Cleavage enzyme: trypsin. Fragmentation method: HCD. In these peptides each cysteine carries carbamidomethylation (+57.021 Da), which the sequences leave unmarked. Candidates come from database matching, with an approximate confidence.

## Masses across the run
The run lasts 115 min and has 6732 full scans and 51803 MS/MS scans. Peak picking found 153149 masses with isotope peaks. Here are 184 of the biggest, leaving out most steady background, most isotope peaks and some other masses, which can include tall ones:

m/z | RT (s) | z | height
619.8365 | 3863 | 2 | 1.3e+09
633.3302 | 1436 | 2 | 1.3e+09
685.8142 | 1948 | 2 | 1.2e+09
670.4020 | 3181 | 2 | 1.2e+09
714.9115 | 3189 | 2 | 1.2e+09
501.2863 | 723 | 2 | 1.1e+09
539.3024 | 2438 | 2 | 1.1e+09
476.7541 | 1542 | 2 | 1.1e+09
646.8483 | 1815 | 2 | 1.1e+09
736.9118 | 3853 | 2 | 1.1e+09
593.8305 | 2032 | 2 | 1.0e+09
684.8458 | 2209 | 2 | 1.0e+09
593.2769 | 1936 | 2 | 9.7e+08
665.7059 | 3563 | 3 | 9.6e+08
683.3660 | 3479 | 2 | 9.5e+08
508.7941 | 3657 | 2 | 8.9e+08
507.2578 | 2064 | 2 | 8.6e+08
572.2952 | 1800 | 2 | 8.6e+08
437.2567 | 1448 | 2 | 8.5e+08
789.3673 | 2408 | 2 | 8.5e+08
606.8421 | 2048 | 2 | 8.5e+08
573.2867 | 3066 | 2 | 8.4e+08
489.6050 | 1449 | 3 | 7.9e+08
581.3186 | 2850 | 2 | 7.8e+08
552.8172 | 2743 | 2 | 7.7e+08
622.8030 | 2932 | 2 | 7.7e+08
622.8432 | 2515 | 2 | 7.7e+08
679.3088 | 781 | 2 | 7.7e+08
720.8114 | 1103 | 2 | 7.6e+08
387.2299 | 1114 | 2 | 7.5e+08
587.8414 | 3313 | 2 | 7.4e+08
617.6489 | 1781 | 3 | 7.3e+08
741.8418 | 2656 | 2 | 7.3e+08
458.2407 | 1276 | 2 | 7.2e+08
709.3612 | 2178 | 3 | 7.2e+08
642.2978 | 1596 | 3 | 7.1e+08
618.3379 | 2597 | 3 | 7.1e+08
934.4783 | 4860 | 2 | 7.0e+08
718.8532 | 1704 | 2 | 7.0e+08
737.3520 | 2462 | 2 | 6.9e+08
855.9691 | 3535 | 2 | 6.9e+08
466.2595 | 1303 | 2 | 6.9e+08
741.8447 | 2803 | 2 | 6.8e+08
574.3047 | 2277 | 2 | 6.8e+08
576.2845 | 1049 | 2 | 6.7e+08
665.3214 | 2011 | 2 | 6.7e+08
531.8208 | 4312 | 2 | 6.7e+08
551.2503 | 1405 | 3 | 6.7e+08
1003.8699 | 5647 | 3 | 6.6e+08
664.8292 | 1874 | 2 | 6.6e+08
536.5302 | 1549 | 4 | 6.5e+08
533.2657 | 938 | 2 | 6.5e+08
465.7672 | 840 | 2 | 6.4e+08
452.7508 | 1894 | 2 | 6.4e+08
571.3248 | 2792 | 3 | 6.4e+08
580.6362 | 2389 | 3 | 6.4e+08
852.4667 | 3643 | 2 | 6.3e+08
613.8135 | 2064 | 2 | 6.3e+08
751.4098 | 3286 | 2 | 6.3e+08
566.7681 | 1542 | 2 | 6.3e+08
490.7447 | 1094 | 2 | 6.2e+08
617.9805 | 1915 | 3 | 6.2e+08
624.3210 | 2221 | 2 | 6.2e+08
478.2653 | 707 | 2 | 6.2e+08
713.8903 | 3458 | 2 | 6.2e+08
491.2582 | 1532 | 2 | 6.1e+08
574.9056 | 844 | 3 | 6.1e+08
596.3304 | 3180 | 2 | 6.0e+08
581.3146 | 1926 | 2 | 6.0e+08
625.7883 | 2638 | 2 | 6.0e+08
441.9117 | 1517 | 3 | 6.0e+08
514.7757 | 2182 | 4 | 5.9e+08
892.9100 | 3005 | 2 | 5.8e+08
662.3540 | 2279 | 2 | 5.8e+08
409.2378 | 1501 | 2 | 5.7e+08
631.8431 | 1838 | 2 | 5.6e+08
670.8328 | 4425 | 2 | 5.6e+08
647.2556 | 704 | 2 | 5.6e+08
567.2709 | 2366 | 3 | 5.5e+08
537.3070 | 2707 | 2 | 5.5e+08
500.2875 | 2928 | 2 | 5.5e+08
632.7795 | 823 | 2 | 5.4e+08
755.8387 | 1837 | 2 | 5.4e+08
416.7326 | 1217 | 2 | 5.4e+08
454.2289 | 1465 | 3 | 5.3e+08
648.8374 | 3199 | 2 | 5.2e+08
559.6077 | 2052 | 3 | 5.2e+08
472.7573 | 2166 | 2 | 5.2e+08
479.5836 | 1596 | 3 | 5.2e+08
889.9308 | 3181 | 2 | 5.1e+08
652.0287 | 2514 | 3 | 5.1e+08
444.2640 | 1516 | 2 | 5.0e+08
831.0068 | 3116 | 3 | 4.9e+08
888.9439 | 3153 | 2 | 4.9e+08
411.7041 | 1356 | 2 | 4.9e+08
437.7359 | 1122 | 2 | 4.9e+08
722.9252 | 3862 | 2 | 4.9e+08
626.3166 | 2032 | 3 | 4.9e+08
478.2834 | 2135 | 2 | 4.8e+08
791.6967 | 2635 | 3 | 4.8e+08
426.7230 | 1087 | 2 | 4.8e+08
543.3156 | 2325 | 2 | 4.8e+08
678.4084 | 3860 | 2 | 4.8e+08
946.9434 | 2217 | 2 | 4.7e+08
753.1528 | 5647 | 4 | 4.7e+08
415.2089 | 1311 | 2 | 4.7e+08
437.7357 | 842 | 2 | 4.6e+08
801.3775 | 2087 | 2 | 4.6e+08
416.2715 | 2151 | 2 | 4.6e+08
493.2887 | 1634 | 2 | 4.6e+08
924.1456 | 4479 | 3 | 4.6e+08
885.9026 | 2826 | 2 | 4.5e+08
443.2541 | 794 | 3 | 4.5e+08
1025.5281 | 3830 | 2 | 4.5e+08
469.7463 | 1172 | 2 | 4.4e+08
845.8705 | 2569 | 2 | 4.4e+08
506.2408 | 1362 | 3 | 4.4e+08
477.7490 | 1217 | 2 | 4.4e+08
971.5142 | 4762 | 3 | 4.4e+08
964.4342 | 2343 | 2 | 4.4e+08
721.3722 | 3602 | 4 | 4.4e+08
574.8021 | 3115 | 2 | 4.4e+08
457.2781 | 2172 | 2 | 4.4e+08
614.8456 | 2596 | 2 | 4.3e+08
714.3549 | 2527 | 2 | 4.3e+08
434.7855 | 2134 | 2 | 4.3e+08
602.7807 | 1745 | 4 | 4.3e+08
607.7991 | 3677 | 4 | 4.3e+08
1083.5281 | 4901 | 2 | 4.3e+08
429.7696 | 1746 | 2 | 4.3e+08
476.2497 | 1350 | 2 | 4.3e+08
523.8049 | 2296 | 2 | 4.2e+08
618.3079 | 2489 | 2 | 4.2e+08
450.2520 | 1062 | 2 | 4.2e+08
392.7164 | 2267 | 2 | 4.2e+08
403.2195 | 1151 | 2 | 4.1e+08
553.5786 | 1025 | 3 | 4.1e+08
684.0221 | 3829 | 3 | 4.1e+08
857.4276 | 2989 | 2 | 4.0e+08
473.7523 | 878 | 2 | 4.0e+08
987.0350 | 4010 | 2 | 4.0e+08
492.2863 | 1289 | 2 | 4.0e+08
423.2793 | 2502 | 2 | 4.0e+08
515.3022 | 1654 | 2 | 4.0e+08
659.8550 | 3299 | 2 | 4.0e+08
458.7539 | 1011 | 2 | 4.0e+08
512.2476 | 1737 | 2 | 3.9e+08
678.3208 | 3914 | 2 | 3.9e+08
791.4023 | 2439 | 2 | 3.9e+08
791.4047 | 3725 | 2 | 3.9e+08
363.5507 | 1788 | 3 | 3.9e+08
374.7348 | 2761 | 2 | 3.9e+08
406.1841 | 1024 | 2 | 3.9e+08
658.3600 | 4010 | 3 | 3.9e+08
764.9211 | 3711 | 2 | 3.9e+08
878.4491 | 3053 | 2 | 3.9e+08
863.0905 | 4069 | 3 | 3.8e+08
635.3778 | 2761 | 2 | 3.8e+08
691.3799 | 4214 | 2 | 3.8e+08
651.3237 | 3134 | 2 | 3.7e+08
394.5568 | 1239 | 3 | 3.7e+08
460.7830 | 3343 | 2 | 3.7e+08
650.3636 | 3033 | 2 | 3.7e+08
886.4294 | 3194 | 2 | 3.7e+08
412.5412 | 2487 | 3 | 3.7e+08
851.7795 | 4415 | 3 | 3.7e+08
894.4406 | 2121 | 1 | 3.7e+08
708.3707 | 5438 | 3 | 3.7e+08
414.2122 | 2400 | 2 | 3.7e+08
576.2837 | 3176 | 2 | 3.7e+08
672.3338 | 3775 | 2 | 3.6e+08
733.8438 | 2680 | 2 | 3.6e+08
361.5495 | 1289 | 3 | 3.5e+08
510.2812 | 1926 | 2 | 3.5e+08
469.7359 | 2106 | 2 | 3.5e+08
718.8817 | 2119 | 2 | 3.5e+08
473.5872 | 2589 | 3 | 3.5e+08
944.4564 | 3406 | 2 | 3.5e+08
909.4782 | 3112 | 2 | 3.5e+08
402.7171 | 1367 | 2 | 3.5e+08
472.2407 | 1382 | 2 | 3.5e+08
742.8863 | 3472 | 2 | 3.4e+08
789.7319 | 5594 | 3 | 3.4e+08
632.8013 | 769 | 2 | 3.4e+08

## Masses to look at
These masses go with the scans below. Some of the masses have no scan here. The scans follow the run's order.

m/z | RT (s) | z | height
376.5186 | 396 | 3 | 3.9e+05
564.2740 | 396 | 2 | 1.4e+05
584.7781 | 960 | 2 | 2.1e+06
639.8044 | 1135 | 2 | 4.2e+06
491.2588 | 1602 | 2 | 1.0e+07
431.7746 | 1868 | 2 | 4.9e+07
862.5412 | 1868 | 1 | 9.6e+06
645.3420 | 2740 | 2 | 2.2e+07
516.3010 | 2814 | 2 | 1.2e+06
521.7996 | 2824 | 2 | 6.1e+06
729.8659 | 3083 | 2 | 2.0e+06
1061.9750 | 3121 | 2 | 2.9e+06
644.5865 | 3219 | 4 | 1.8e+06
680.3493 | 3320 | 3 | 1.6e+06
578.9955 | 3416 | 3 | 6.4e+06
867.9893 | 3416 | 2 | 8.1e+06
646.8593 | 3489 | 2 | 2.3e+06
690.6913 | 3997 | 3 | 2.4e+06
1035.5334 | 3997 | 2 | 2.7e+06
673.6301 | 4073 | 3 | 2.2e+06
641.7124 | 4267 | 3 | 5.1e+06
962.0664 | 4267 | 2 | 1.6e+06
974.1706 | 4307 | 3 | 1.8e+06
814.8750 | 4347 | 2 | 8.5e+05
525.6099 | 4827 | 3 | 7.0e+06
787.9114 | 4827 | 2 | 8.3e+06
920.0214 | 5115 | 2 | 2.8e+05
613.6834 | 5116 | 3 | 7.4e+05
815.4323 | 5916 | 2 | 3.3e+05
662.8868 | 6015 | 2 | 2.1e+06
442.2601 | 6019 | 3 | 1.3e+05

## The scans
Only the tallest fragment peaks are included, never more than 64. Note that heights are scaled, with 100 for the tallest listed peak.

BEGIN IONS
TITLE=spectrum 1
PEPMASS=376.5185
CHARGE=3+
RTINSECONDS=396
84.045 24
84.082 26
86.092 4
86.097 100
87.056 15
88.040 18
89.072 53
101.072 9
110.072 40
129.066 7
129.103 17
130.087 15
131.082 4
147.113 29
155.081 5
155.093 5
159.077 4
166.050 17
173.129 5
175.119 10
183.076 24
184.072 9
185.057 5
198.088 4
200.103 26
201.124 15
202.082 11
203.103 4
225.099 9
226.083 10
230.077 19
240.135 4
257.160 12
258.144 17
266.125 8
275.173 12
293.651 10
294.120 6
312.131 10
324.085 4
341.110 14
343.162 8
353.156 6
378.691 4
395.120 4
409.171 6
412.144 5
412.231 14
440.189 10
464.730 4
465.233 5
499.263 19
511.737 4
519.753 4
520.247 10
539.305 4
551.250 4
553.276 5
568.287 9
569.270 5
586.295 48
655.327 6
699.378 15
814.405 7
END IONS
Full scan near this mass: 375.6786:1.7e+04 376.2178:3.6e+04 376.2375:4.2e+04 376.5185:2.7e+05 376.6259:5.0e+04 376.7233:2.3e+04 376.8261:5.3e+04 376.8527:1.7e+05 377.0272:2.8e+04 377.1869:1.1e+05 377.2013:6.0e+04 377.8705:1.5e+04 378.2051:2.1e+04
Plausible peptides:
* AQNDLSSHQK 90%
Fragment matches: y1 147.113, y2 275.173, y3 412.231, y4 499.263, y5 586.295, y5++ 293.651, y6 699.378, y7 814.405, y8++ 464.730, b2 200.103, y1-H2O 129.103, y1-NH3 130.087, y2-H2O 257.160, y2-NH3 258.144, y5-H2O 568.287, y5-NH3 569.270, y9-H2O++ 519.753, y9-NH3++ 520.247, b2-NH3 183.076, b4-NH3 412.144, internal LS-CO 173.129, internal LS 201.124, internal ND-CO 202.082, internal SH 225.099, internal ND 230.077, internal HQ 266.125, internal SSH-H2O 294.120, internal SSH 312.131, internal NDL 343.162, internal SHQ 353.156, internal SSHQ 440.189, immonium Q-NH3 84.045, immonium K-NH3 84.082, immonium L/I 86.097, immonium N 87.056, immonium D 88.040, immonium Q 101.072, immonium H 110.072

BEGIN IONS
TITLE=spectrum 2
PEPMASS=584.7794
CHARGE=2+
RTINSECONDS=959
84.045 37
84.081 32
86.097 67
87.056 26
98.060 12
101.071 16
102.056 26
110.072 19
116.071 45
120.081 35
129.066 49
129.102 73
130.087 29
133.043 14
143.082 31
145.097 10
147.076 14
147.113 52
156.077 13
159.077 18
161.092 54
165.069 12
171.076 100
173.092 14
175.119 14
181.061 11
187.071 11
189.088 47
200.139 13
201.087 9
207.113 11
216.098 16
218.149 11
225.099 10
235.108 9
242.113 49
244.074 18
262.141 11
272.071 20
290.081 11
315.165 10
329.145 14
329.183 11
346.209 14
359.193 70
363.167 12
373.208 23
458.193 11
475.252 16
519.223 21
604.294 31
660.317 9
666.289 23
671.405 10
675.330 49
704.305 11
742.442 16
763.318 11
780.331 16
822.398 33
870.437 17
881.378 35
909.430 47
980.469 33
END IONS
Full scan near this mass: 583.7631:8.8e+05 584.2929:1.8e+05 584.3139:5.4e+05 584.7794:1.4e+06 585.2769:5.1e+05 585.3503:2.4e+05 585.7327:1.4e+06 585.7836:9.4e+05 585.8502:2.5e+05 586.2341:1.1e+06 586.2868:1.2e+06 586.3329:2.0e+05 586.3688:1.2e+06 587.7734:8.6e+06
Plausible peptides:
* STASFAEEQAK 99%
Fragment matches: y1 147.113, y2 218.149, y3 346.209, y4 475.252, y5 604.294, y6 675.330, y7 822.398, y8 909.430, y9 980.469, b2 189.088, y1-H2O 129.102, y1-NH3 130.087, y2-H2O 200.139, y3-NH3 329.183, b2-H2O 171.076, b3-H2O 242.113, b4-H2O 329.145, a2 161.092, immonium E-H2O 84.045, immonium K-NH3 84.081, immonium Q 101.071, immonium E 102.056, immonium F 120.081

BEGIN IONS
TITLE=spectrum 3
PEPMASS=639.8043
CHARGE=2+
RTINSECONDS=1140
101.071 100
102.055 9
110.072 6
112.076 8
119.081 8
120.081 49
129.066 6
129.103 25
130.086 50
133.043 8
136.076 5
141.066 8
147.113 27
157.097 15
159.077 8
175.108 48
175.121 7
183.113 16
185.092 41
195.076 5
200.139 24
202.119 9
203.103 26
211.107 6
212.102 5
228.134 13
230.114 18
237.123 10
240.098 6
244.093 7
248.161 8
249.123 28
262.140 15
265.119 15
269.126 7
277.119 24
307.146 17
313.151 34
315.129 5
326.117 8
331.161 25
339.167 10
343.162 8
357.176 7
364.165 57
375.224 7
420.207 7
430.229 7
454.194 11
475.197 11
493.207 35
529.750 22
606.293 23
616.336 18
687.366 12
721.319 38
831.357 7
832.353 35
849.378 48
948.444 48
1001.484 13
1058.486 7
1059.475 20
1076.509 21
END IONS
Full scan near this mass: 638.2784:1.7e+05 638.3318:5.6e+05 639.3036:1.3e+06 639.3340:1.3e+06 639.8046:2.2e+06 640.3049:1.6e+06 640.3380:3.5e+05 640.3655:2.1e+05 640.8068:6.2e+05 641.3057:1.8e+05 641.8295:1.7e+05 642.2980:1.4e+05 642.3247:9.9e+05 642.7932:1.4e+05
Plausible peptides:
* TTQVQDIEGCK 99%
Fragment matches: y1 147.113, y2 307.146, y3 364.165, y4 493.207, y5 606.293, y6 721.319, y7 849.378, y8 948.444, y9 1076.509, b2 203.103, b3 331.161, b4 430.229, y1-H2O 129.103, y1-NH3 130.086, y4-H2O 475.197, y7-NH3 832.353, y9-H2O 1058.486, y9-NH3 1059.475, y9-H2O++ 529.750, b2-H2O 185.092, b3-H2O 313.151, a2 175.108, internal QV-CO 200.139, internal TQ-CO 202.119, internal TQ-H2O 212.102, internal QV 228.134, internal TQ 230.114, internal QD 244.093, internal VQD 343.162, internal QDI 357.176, immonium Q 101.071, immonium E 102.055, immonium C(cam) 133.043

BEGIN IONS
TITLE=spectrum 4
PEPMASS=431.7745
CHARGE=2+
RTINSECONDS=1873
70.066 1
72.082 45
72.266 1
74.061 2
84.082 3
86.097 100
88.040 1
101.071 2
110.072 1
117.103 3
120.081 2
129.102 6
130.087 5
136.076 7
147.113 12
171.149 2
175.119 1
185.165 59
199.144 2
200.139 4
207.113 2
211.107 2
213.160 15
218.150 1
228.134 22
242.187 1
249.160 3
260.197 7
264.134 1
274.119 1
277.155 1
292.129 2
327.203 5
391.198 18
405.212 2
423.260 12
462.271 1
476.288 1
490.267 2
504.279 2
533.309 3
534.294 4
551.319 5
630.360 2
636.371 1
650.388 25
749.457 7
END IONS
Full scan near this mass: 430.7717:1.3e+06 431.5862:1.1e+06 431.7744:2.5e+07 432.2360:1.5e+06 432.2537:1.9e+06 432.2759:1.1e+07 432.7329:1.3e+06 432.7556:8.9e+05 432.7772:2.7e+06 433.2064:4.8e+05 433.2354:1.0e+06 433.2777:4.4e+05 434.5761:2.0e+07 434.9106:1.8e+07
Plausible peptides:
* LVVQYIK 99%
Fragment matches: y1 147.113, y2 260.197, y3 423.260, y4 551.319, y5 650.388, y6 749.457, b2 213.160, y1-H2O 129.102, y1-NH3 130.087, y2-H2O 242.187, y4-H2O 533.309, y4-NH3 534.294, a2 185.165, internal VV-CO 171.149, internal VV 199.144, internal VQ-CO 200.139, internal VQ 228.134, internal YI-CO 249.160, internal QY-CO 264.134, internal YI 277.155, internal QY 292.129, internal VVQ 327.203, internal VQY 391.198, internal QYI 405.212, internal VVQY 490.267, internal VQYI 504.279, immonium V 72.082, immonium K-NH3 84.082, immonium L/I 86.097, immonium Q 101.071, immonium Y 136.076

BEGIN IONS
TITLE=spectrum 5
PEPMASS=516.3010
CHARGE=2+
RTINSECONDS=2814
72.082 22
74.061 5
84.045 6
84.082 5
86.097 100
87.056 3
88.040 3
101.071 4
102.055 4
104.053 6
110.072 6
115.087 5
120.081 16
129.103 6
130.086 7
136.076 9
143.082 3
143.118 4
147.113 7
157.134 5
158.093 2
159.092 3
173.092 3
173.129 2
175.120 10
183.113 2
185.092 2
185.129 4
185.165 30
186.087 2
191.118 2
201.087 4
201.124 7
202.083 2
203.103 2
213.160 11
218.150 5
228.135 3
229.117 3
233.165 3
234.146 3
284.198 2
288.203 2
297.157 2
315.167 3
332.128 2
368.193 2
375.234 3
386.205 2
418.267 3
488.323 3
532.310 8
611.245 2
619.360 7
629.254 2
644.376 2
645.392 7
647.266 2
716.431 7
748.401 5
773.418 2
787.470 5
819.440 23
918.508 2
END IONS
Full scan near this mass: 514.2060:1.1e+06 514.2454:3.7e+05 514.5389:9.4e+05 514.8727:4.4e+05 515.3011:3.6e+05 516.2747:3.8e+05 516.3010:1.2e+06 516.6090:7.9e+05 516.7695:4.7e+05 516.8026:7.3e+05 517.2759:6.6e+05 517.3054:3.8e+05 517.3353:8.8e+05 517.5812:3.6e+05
Plausible peptides:
* LVAEMISLR 99%
Fragment matches: y1 175.120, y2 288.203, y3 375.234, y4 488.323, y5 619.360, y6 748.401, y7 819.440, y8 918.508, b2 213.160, b3 284.198, y1-NH3 158.093, a2 185.165, internal AE-CO 173.092, internal IS-CO 173.129, internal IS-H2O 183.113, internal AE 201.087, internal IS 201.124, internal AEM 332.128, immonium V 72.082, immonium E-H2O 84.045, immonium L/I 86.097, immonium E 102.055, immonium M 104.053
Another precursor seems to contribute: TTQGSDGLAALNSLAK, charge 3, m/z 516.28; its peaks: y1 147.113, b2 203.103, y2 218.150, y4 418.267, y5 532.310, y6 645.392, b7 647.266, y7 716.431, y8 787.470

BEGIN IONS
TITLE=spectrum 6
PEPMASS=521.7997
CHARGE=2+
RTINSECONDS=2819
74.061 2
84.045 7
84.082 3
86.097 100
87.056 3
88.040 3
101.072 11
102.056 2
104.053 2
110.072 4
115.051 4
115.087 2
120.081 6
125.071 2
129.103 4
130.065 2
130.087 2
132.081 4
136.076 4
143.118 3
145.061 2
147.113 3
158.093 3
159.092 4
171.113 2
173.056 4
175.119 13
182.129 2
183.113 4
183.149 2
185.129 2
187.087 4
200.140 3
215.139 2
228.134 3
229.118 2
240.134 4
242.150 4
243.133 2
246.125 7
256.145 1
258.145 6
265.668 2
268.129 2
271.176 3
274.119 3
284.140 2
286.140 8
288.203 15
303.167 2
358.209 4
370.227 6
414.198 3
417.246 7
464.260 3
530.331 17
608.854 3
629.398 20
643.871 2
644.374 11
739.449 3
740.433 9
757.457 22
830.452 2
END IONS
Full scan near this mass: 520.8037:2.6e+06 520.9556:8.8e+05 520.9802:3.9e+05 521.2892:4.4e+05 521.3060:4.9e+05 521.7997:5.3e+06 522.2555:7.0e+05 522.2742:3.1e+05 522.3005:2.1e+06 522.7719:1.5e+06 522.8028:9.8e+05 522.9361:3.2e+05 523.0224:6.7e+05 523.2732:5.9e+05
Plausible peptides:
* DGIQVIELR 99%
Fragment matches: y1 175.119, y2 288.203, y3 417.246, y4 530.331, y4++ 265.668, y5 629.398, y6 757.457, b2 173.056, b3 286.140, b4 414.198, y1-NH3 158.093, y2-NH3 271.176, y6-H2O 739.449, y6-NH3 740.433, y6-H2O++ 370.227, b3-H2O 268.129, a1 88.040, a2 145.061, a3 258.145, internal GI-CO 143.118, internal GI 171.113, internal QV-CO 200.140, internal IE-CO 215.139, internal QV 228.134, internal IQ 242.150, internal IE 243.133, immonium E-H2O 84.045, immonium L/I 86.097, immonium Q 101.072, immonium E 102.056

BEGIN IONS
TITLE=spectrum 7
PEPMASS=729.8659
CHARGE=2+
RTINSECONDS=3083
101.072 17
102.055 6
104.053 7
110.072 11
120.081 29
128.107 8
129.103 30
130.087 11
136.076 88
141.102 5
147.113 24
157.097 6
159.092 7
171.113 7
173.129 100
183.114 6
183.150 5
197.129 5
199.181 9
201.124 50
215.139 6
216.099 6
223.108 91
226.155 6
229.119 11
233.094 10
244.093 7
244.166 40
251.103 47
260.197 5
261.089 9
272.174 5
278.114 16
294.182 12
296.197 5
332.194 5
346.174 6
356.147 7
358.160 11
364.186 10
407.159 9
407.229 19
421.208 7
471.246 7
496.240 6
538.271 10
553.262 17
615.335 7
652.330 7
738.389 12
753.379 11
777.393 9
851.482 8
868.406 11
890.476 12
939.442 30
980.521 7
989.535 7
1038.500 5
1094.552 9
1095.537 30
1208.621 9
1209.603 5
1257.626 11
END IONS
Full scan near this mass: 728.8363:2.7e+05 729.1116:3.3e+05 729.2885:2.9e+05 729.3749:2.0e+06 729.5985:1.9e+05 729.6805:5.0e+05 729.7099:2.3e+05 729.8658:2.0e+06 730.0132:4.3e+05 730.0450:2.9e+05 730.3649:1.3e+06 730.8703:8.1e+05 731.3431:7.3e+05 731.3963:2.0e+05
Plausible peptides:
* SYLGVADTVGSDFK 90%
Fragment matches: y1 147.113, y2 294.182, y4 496.240, y5 553.262, y6 652.330, y7 753.379, y8 868.406, y9 939.442, y11 1095.537, y12 1208.621, b2 251.103, b3 364.186, b4 421.208, y1-H2O 129.103, y1-NH3 130.087, b2-H2O 233.094, b3-H2O 346.174, a2 223.108, internal GV 157.097, internal LG 171.113, internal TV-CO 173.129, internal TV-H2O 183.114, internal TV 201.124, internal GSDF 407.159, immonium F 120.081, immonium Y 136.076

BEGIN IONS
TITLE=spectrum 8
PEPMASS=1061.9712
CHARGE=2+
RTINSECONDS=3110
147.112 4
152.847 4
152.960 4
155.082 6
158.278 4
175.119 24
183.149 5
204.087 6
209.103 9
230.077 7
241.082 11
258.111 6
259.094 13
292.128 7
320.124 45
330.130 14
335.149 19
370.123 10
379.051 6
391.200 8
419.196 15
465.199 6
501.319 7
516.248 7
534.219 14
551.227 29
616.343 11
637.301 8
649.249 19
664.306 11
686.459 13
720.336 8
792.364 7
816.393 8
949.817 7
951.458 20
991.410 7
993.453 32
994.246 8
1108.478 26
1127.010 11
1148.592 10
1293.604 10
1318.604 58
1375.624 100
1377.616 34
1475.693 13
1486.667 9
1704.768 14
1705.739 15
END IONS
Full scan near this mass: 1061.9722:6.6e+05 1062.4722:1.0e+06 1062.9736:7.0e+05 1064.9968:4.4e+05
Plausible peptides:
* DGFVDDVGPIDNSQISECR 99%
Fragment matches: y1 175.119, y2 335.149, y4 551.227, y5 664.306, y6 792.364, y8 993.453, y9 1108.478, y11 1318.604, y12 1375.624, y15 1704.768, b3 320.124, b4 419.196, b5 534.219, b6 649.249, a3 292.128, a4 391.200, internal GP 155.082, internal DN 230.077, internal VDD 330.130

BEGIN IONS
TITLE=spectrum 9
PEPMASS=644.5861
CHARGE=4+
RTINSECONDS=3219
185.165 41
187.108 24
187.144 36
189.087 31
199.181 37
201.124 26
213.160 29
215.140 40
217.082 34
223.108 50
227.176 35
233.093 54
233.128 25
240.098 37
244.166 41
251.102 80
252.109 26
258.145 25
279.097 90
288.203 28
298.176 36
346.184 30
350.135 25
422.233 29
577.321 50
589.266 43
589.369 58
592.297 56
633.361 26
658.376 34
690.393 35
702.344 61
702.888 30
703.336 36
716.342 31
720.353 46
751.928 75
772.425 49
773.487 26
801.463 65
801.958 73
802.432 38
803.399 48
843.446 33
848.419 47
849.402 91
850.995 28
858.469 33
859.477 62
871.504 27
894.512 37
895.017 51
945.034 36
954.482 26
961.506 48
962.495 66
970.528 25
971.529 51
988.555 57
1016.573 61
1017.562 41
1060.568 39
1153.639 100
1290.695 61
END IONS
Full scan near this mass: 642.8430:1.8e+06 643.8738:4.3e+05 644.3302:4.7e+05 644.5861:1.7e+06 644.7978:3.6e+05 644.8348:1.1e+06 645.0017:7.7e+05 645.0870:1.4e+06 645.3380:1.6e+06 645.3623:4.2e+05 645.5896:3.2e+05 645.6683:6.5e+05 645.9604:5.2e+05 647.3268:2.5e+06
Plausible peptides:
* YDASYSTSVVVIHHNEALSTILR 99%
Fragment matches: y2 288.203, y5 589.369, y7 773.487, y9 1016.573, y10 1153.639, y10++ 577.321, y11 1290.695, y13++ 751.928, y14++ 801.463, y15++ 850.995, y16++ 894.512, y17++ 945.034, y18++ 988.555, b2 279.097, b3 350.135, a2 251.102, y14++ 13C 801.958, y16++ 13C 895.017
Another precursor seems to contribute: KSEITVNAQLEQSTEQK, charge 3, m/z 645.00; its peaks: y5 592.297, b6 658.376, y6 720.353, b7 772.425, y7 849.402

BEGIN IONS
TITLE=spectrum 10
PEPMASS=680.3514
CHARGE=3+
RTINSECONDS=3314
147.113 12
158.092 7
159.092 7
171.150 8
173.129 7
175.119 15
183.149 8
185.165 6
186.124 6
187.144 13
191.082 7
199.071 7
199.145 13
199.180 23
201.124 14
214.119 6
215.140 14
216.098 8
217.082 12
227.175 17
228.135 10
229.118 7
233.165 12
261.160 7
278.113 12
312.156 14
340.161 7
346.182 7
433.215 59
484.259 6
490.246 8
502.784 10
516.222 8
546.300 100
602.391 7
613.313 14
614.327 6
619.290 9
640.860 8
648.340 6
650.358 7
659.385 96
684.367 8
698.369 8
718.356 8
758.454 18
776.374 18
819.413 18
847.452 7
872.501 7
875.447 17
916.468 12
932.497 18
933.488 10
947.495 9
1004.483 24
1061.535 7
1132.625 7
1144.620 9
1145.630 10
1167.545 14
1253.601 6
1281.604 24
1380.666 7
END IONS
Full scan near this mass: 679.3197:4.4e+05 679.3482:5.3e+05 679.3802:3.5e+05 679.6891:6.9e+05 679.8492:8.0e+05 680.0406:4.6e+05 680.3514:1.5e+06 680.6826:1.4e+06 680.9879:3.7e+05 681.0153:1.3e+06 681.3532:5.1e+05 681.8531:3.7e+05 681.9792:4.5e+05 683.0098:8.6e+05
Plausible peptides:
* LFNTHYVEYNVLLSNGR 99%
Fragment matches: y1 175.119, y3 346.182, y4 433.215, y5 546.300, y6 659.385, y7 758.454, y8 872.501, b2 261.160, b5 613.313, b6 776.374, b7 875.447, b8 1004.483, b9 1167.545, b10 1281.604, b11 1380.666, y1-NH3 158.092, a2 233.165, a7 847.452, a10 1253.601, internal LS-CO 173.129, internal NV-CO 186.124, internal LL-CO 199.180, internal LS 201.124, internal NV 214.119, internal NT 216.098, internal LL 227.175, internal VE 229.118, internal YN 278.113, internal NTHY 516.222

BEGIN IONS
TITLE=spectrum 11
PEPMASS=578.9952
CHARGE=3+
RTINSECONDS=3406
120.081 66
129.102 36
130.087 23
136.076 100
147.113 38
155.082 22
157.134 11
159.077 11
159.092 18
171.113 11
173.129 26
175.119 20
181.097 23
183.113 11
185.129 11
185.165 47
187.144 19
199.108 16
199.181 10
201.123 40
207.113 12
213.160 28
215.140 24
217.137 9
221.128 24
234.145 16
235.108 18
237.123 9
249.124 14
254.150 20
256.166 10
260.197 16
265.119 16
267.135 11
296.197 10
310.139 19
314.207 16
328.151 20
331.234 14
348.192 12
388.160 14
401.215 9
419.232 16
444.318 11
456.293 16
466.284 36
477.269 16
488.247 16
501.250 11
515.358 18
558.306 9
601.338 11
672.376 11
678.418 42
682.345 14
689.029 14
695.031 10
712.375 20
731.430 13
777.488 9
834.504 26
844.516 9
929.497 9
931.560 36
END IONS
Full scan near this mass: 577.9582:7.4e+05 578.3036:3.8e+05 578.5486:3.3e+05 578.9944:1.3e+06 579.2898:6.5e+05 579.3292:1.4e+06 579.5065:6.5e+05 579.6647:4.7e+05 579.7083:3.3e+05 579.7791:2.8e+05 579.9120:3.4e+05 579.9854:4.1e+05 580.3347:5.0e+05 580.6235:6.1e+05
Plausible peptides:
* VLYTPTEPGVYAIAIK 98%
Fragment matches: y1 147.113, y2 260.197, y3 331.234, y4 444.318, y5 515.358, y6 678.418, y7 777.488, y8 834.504, y9 931.560, y9++ 466.284, b2 213.160, b4 477.269, y1-H2O 129.102, y1-NH3 130.087, y3-NH3 314.207, a2 185.165, internal PGV 254.150, internal AIA 256.166, internal PTE-H2O 310.139, internal PTE 328.151, internal YAI 348.192, internal YAIA 419.232, internal PGVYA 488.247, internal PGVYAI 601.338, immonium Y 136.076

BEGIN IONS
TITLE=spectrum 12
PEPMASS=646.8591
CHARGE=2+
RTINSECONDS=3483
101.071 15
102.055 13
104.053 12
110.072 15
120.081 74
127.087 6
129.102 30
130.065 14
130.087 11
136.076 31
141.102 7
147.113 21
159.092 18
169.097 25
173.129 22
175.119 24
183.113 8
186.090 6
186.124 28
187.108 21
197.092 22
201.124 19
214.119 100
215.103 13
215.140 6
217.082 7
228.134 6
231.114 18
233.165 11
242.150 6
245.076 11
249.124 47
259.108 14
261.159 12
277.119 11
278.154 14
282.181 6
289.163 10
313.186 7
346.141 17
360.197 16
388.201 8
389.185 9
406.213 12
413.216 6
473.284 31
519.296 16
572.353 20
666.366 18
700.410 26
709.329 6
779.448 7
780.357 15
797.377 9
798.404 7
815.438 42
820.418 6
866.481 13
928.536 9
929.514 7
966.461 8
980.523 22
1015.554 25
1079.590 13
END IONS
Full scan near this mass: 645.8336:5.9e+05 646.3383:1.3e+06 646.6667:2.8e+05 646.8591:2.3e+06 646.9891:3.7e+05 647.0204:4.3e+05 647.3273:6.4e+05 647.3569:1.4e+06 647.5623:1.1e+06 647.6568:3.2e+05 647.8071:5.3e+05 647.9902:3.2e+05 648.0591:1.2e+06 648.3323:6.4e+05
Plausible peptides:
* VNVNSLFLQMK 99%
Fragment matches: y1 147.113, y2 278.154, y3 406.213, y4 519.296, y5 666.366, y6 779.448, y7 866.481, y8 980.523, y9 1079.590, b2 214.119, b3 313.186, b9 1015.554, y1-H2O 129.102, y1-NH3 130.087, y3-H2O 388.201, y3-NH3 389.185, b2-NH3 197.092, a2 186.124, immonium Q 101.071, immonium M 104.053, immonium F 120.081

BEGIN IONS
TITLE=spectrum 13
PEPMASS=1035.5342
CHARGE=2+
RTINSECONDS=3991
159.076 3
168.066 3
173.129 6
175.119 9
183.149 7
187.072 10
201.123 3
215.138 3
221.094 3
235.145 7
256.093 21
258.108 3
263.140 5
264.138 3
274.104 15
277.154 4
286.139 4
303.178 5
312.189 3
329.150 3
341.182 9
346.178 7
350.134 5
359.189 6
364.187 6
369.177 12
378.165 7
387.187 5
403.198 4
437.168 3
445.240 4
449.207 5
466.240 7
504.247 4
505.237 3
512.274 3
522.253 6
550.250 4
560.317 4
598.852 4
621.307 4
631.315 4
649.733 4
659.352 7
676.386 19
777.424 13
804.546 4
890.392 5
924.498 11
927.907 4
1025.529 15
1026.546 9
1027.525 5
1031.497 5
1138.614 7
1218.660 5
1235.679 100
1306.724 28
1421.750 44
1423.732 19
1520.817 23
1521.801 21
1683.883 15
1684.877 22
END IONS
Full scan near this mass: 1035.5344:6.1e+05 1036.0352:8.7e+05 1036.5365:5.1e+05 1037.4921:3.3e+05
Plausible peptides:
* GESIYVDAPITFTPIYQR 99%
Fragment matches: y1 175.119, y2 303.178, y3 466.240, y5 676.386, y6 777.424, y7 924.498, y8 1025.529, y9 1138.614, y10 1235.679, y11 1306.724, y12 1421.750, y13 1520.817, y14 1683.883, b2 187.072, b3 274.104, b4 387.187, b5 550.250, y3-NH3 449.207, y5-NH3 659.352, y10-NH3 1218.660, b3-H2O 256.093, b4-H2O 369.177, b6-H2O 631.315, b10-H2O 1027.525, a2 159.076, a5 522.253, precursor-H2O++ 1026.546, internal SI-CO 173.129, internal SI 201.123, internal IT 215.138, internal YV-CO 235.145, internal YV 263.140, internal IY 277.154, internal VDA 286.139, internal PIT 312.189, internal FTP 346.178, internal SIY 364.187, internal YVD 378.165, y14 13C 1684.877

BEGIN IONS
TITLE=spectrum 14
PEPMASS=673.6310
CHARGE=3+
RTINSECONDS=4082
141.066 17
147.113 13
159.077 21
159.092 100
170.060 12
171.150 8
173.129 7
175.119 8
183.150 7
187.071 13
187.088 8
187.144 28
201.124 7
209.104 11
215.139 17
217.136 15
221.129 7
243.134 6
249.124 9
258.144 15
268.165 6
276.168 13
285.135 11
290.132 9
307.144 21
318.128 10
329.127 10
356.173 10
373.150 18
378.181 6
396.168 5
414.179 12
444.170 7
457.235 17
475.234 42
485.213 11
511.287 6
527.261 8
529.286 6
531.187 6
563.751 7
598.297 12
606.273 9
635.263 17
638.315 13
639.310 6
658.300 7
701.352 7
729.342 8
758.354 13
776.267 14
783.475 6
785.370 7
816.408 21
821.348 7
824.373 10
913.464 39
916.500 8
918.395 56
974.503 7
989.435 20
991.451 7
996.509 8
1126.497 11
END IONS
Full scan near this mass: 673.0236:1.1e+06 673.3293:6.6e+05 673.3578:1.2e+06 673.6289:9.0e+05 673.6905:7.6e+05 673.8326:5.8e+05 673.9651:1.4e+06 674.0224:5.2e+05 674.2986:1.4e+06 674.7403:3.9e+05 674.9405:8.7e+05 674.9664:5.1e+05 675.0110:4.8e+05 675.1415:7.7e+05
Plausible peptides:
* GEWMIEFHAPWCPACK 99%
Fragment matches: y1 147.113, y2 307.144, y3 378.181, y4 475.234, y5 635.263, y6 821.348, y7 918.395, y8 989.435, y9 1126.497, y9++ 563.751, y12++ 758.354, b2 187.071, b3 373.150, a2 159.077, internal HA 209.104, internal IE-CO 215.139, internal IE 243.134, internal FH 285.135, internal WM-CO 290.132, internal WM 318.128, internal CPA 329.127, internal FHA 356.173, internal EFH-H2O 396.168, internal EFH 414.179, internal PWC 444.170, internal EFHA 485.213, internal IEFH 527.261, immonium W 159.092

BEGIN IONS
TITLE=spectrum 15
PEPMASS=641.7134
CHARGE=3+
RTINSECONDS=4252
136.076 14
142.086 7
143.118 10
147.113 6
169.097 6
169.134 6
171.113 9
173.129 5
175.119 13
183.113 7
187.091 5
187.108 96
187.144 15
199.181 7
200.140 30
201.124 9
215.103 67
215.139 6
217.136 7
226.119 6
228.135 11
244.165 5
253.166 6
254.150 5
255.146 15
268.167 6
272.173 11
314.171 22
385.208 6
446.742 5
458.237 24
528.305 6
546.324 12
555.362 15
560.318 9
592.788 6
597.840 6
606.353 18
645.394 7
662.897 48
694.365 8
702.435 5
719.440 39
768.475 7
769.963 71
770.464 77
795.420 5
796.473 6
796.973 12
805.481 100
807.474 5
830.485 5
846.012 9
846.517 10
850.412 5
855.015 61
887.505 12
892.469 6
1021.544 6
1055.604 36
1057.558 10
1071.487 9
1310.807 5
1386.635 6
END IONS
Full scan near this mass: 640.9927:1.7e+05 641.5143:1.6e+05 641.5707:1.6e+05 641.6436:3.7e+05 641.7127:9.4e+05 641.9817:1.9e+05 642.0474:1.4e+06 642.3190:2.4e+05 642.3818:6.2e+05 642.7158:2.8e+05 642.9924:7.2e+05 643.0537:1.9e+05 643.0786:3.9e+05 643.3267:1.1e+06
Plausible peptides:
* DVVATLLRPQQFGLIPR 99%
Fragment matches: y1 175.119, y2 272.173, y5 555.362, y6 702.435, y7 830.485, y9 1055.604, y9++ 528.305, y10++ 606.353, y11++ 662.897, y12++ 719.440, y13++ 769.963, y14++ 805.481, y15++ 855.015, b2 215.103, b3 314.171, b4 385.208, y2-NH3 255.146, y10-NH3++ 597.840, y14-H2O++ 796.473, y14-NH3++ 796.973, y15-H2O++ 846.012, a2 187.108, internal VA-CO 143.118, internal VA 171.113, internal TL-CO 187.144, internal TL 215.139, internal PQ 226.119, y13++ 13C 770.464, y15-H2O++ 13C 846.517

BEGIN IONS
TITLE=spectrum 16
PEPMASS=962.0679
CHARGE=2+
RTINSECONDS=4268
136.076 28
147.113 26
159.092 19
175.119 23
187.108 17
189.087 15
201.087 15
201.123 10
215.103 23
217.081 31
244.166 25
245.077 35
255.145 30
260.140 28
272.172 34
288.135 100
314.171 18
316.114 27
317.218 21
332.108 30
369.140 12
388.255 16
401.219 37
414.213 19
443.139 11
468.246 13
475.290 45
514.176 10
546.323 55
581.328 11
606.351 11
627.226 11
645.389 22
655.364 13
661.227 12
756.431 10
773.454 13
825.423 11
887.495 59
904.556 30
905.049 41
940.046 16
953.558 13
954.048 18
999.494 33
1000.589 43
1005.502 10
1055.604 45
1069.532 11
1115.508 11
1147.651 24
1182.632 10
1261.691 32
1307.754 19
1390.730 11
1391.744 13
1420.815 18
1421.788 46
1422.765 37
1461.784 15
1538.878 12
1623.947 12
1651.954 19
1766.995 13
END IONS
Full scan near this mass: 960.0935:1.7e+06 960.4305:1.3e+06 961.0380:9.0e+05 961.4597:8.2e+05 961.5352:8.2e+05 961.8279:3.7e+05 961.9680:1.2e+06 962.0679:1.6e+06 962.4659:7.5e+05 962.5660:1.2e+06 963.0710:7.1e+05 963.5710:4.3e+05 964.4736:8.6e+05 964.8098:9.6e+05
Same neutral mass as scan 15, at another charge and at about the same time. The peaks in common include scan 15's b2, b3, y1, y2, y9 and y10++.
Plausible peptides:
* DVVATLLRPQQFGLIPR 99%
Fragment matches: y1 175.119, y2 272.172, y9 1055.604, y10++ 606.351, y16++ 904.556, b2 215.103, b3 314.171, b14 1538.878, b15 1651.954, y2-NH3 255.145, y11-NH3 1307.754, b5-H2O 468.246, b6-H2O 581.328, a2 187.108, precursor-NH3++ 953.558
Another precursor seems to contribute: SEDEAENFINQVASAGLK, charge 2, m/z 961.46; its peaks: y1 147.113, b2 217.081, y3 317.218, b3 332.108, y4 388.255, y5 475.290, y6 546.323, b6 661.227, y8 773.454, y9 887.495, y11 1147.651, y12 1261.691, y13 1390.730

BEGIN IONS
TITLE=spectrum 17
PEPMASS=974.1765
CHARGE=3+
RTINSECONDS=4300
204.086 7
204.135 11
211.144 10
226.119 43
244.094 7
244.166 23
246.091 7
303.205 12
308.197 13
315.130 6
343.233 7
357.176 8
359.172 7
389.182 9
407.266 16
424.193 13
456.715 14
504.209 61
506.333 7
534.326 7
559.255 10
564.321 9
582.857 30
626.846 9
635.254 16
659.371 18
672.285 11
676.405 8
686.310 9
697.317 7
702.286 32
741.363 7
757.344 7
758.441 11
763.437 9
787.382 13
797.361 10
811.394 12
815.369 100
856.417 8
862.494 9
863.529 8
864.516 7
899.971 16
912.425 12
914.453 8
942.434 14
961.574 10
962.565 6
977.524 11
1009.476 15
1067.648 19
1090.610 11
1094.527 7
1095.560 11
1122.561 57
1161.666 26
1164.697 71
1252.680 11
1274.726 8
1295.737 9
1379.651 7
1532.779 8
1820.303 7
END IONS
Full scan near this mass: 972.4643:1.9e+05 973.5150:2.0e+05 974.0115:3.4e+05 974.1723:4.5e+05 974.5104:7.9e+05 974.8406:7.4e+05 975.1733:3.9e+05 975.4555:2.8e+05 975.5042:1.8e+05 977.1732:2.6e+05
Plausible peptides:
* SAQHYDLPPIPQYDMPPIVVGEAVVGK 90%
Fragment matches: y2 204.135, y3 303.205, y7 659.371, y8 758.441, y11 1067.648, y11++ 534.326, y12 1164.697, y12++ 582.857, y13 1295.737, y17++ 899.971, b4 424.193, b6 702.286, b7 815.369, b8 912.425, b8++ 456.715, b9 1009.476, b10 1122.561, b4-NH3++ 204.086, b7-H2O 797.361, internal LP 211.144, internal PQ 226.119, internal LPP 308.197, internal VGEA 357.176, internal PQY 389.182, internal PPIV 407.266, internal PQYD 504.209, internal PPIVV 506.333, internal PQYDM 635.254

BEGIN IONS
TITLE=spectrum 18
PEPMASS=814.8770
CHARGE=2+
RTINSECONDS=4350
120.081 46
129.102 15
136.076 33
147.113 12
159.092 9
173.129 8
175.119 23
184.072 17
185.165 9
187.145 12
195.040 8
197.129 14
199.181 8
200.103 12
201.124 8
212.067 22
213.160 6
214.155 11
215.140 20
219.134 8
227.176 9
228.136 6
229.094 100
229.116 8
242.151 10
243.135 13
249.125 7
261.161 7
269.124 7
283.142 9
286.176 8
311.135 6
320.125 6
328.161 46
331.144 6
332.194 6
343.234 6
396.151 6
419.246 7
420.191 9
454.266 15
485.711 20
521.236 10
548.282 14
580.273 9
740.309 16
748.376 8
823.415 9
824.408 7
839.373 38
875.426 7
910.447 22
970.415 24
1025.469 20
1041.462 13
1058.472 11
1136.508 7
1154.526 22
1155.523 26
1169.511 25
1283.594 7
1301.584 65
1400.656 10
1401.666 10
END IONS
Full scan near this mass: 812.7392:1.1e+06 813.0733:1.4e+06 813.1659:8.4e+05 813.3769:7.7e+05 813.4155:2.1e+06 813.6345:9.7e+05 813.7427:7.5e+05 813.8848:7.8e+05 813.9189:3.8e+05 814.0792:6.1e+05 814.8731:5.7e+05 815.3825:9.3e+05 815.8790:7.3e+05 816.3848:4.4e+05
Plausible peptides:
* NNVFEDSFQEIMR 99%
Fragment matches: y1 175.119, y3 419.246, y4 548.282, y6 823.415, y7 910.447, y8 1025.469, y9 1154.526, y10 1301.584, y11 1400.656, b2 229.094, b3 328.161, y9-H2O 1136.508, b2-NH3 212.067, b3-NH3 311.135, internal EI-CO 215.140, internal EI 243.135, immonium F 120.081, y9 13C 1155.523, y11 13C 1401.666

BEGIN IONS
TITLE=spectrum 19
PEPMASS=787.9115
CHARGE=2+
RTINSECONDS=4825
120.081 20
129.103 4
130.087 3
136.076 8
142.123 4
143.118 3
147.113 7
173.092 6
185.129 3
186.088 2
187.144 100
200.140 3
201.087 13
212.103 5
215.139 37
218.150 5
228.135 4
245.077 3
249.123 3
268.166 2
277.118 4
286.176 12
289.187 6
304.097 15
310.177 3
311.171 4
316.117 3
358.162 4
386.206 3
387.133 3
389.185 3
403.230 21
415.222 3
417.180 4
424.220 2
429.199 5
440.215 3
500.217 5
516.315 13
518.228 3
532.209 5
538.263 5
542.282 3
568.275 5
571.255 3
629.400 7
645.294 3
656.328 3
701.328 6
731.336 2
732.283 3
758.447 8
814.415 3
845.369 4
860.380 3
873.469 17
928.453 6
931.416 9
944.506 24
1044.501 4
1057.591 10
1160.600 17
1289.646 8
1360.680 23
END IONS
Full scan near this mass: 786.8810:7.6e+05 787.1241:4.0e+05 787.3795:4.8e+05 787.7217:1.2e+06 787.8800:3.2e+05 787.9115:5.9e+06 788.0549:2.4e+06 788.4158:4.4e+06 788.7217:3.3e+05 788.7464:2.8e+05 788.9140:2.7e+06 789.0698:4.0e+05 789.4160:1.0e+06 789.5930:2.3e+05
Plausible peptides:
* [Acetyl]-M[Oxidation]NLTALDELVELR 99%
Fragment matches: y4 516.315, y5 629.400, y6 758.447, y7 873.469, y9 1057.591, b2 304.097, b3 417.180, b4 518.228, b4-H2O 500.217, b5-H2O 571.255, a3 389.185

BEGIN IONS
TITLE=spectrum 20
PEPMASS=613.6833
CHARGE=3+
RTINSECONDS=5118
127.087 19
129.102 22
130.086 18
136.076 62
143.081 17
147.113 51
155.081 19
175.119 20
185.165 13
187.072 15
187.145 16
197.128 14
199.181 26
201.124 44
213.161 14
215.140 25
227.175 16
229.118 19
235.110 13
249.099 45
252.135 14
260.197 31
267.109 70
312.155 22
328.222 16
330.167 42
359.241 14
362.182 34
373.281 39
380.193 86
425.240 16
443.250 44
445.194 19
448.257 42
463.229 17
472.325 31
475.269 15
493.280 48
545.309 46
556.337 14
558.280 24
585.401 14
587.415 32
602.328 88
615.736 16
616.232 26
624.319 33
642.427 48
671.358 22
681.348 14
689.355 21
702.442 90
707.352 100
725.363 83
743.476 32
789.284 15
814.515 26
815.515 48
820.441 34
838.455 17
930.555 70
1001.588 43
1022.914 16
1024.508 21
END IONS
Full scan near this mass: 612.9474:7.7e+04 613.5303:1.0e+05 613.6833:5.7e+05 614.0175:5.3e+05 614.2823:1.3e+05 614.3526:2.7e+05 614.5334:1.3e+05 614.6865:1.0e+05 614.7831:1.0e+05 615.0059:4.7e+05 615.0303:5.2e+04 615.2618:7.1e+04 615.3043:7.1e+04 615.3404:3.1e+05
Plausible peptides:
* EHLLMTLADLDTLLIK 99%
Fragment matches: y1 147.113, y2 260.197, y3 373.281, y3++ 187.145, y5 587.415, y6 702.442, y7 815.515, y8 930.555, y9 1001.588, b2 267.109, b3 380.193, b4 493.280, b5 624.319, b6 725.363, b7 838.455, b9 1024.508, y1-H2O 129.102, y1-NH3 130.086, b2-H2O 249.099, b3-H2O 362.182, b4-H2O 475.269, b6-H2O 707.352, b7-H2O 820.441, internal AD 187.072, internal TL-H2O 197.128, internal LL-CO 199.181, internal DL-CO 201.124, internal TL 215.140, internal LL 227.175, internal DL 229.118, internal LDT-H2O 312.155, internal TLL 328.222, internal LDT 330.167, internal LDTL 443.250, internal DLDT 445.194

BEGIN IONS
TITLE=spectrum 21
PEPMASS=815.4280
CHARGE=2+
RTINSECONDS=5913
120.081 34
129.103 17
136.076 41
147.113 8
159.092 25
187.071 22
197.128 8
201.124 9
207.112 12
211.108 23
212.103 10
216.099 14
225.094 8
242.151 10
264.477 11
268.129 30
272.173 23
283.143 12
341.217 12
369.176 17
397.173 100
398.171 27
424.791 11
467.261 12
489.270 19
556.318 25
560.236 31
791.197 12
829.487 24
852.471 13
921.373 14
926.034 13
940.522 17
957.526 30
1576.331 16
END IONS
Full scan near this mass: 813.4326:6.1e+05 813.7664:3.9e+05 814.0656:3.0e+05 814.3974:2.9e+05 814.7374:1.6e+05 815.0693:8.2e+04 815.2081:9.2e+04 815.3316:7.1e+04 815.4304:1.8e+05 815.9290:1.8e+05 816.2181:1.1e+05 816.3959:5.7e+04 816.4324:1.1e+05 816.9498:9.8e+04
Plausible peptides:
* IN[Ammonia-loss]GEYIQNLLNDLK 75%
Fragment matches: y1 147.113, y4 489.270, y7 829.487, y8 957.526, b2 211.108, b3 268.129, b4 397.173, b5 560.236, y1-H2O 129.103, y8-NH3 940.522, a4 369.176, internal GE 187.071, internal IQ 242.151, internal NLL 341.217, immonium Y 136.076

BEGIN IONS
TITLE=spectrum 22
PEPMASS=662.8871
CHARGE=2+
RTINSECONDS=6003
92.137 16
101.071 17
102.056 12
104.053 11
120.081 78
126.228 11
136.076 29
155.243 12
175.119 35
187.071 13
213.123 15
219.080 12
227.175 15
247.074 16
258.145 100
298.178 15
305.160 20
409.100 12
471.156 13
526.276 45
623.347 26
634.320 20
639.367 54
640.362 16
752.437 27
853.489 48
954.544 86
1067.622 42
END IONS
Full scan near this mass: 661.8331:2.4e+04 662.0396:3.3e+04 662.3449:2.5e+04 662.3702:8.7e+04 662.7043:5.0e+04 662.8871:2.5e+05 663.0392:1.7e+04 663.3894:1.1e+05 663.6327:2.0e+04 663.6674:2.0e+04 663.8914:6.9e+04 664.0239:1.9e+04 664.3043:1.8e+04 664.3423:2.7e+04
Plausible peptides:
* SGLLTTILGFFR 99%
Fragment matches: y1 175.119, y4 526.276, y5 639.367, y6 752.437, y7 853.489, y8 954.544, y9 1067.622, b3 258.145, y2-NH3 305.160, internal LL 227.175, immonium F 120.081

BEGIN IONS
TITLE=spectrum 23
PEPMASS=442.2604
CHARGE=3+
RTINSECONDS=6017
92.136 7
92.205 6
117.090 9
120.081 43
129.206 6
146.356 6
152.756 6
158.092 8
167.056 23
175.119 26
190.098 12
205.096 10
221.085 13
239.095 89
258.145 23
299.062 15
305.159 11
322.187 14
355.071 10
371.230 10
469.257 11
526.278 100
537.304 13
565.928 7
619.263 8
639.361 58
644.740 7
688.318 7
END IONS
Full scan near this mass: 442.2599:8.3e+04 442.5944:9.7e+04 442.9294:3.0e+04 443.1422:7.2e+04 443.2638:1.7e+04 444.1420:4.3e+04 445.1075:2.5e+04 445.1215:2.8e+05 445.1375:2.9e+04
The same neutral mass as scan 22, at another charge and at about the same time. Shared peaks include that scan's b3, y1, y4 and y5.
Plausible peptides:
* SGLLTTILGFFR 99%
Fragment matches: y1 175.119, y2 322.187, y3 469.257, y4 526.278, y5 639.361, b3 258.145, b4 371.230, y1-NH3 158.092, y2-NH3 305.159, internal GF 205.096, immonium F 120.081

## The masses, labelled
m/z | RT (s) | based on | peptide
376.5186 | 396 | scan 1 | AQNDLSSHQK
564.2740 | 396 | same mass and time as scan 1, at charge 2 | AQNDLSSHQK
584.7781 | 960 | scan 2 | STASFAEEQAK
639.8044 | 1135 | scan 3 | TTQVQDIEGCK
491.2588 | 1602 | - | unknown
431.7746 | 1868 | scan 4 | LVVQYIK
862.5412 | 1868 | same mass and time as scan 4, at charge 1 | LVVQYIK
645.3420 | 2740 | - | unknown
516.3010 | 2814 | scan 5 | LVAEMISLR
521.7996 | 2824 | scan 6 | DGIQVIELR
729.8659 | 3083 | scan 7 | SYLGVADTVGSDFK
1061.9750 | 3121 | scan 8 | DGFVDDVGPIDNSQISECR
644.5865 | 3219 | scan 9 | YDASYSTSVVVIHHNEALSTILR
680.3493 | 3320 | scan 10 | LFNTHYVEYNVLLSNGR
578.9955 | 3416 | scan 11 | VLYTPTEPGVYAIAIK
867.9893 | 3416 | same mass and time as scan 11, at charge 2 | VLYTPTEPGVYAIAIK
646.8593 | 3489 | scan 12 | VNVNSLFLQMK
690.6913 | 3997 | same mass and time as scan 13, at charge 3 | GESIYVDAPITFTPIYQR
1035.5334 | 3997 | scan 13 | GESIYVDAPITFTPIYQR
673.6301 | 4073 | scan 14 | GEWMIEFHAPWCPACK
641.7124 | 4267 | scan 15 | DVVATLLRPQQFGLIPR
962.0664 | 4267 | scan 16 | DVVATLLRPQQFGLIPR
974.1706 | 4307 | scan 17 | SAQHYDLPPIPQYDMPPIVVGEAVVGK
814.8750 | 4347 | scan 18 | NNVFEDSFQEIMR
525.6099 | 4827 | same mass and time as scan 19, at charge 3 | [Acetyl]-M[Oxidation]NLTALDELVELR
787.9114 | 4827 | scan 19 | [Acetyl]-M[Oxidation]NLTALDELVELR
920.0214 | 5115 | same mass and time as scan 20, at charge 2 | EHLLMTLADLDTLLIK
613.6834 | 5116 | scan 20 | EHLLMTLADLDTLLIK
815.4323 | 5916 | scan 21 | IN[Ammonia-loss]GEYIQNLLNDLK (uncertain)
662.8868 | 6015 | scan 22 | SGLLTTILGFFR
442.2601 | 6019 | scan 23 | SGLLTTILGFFR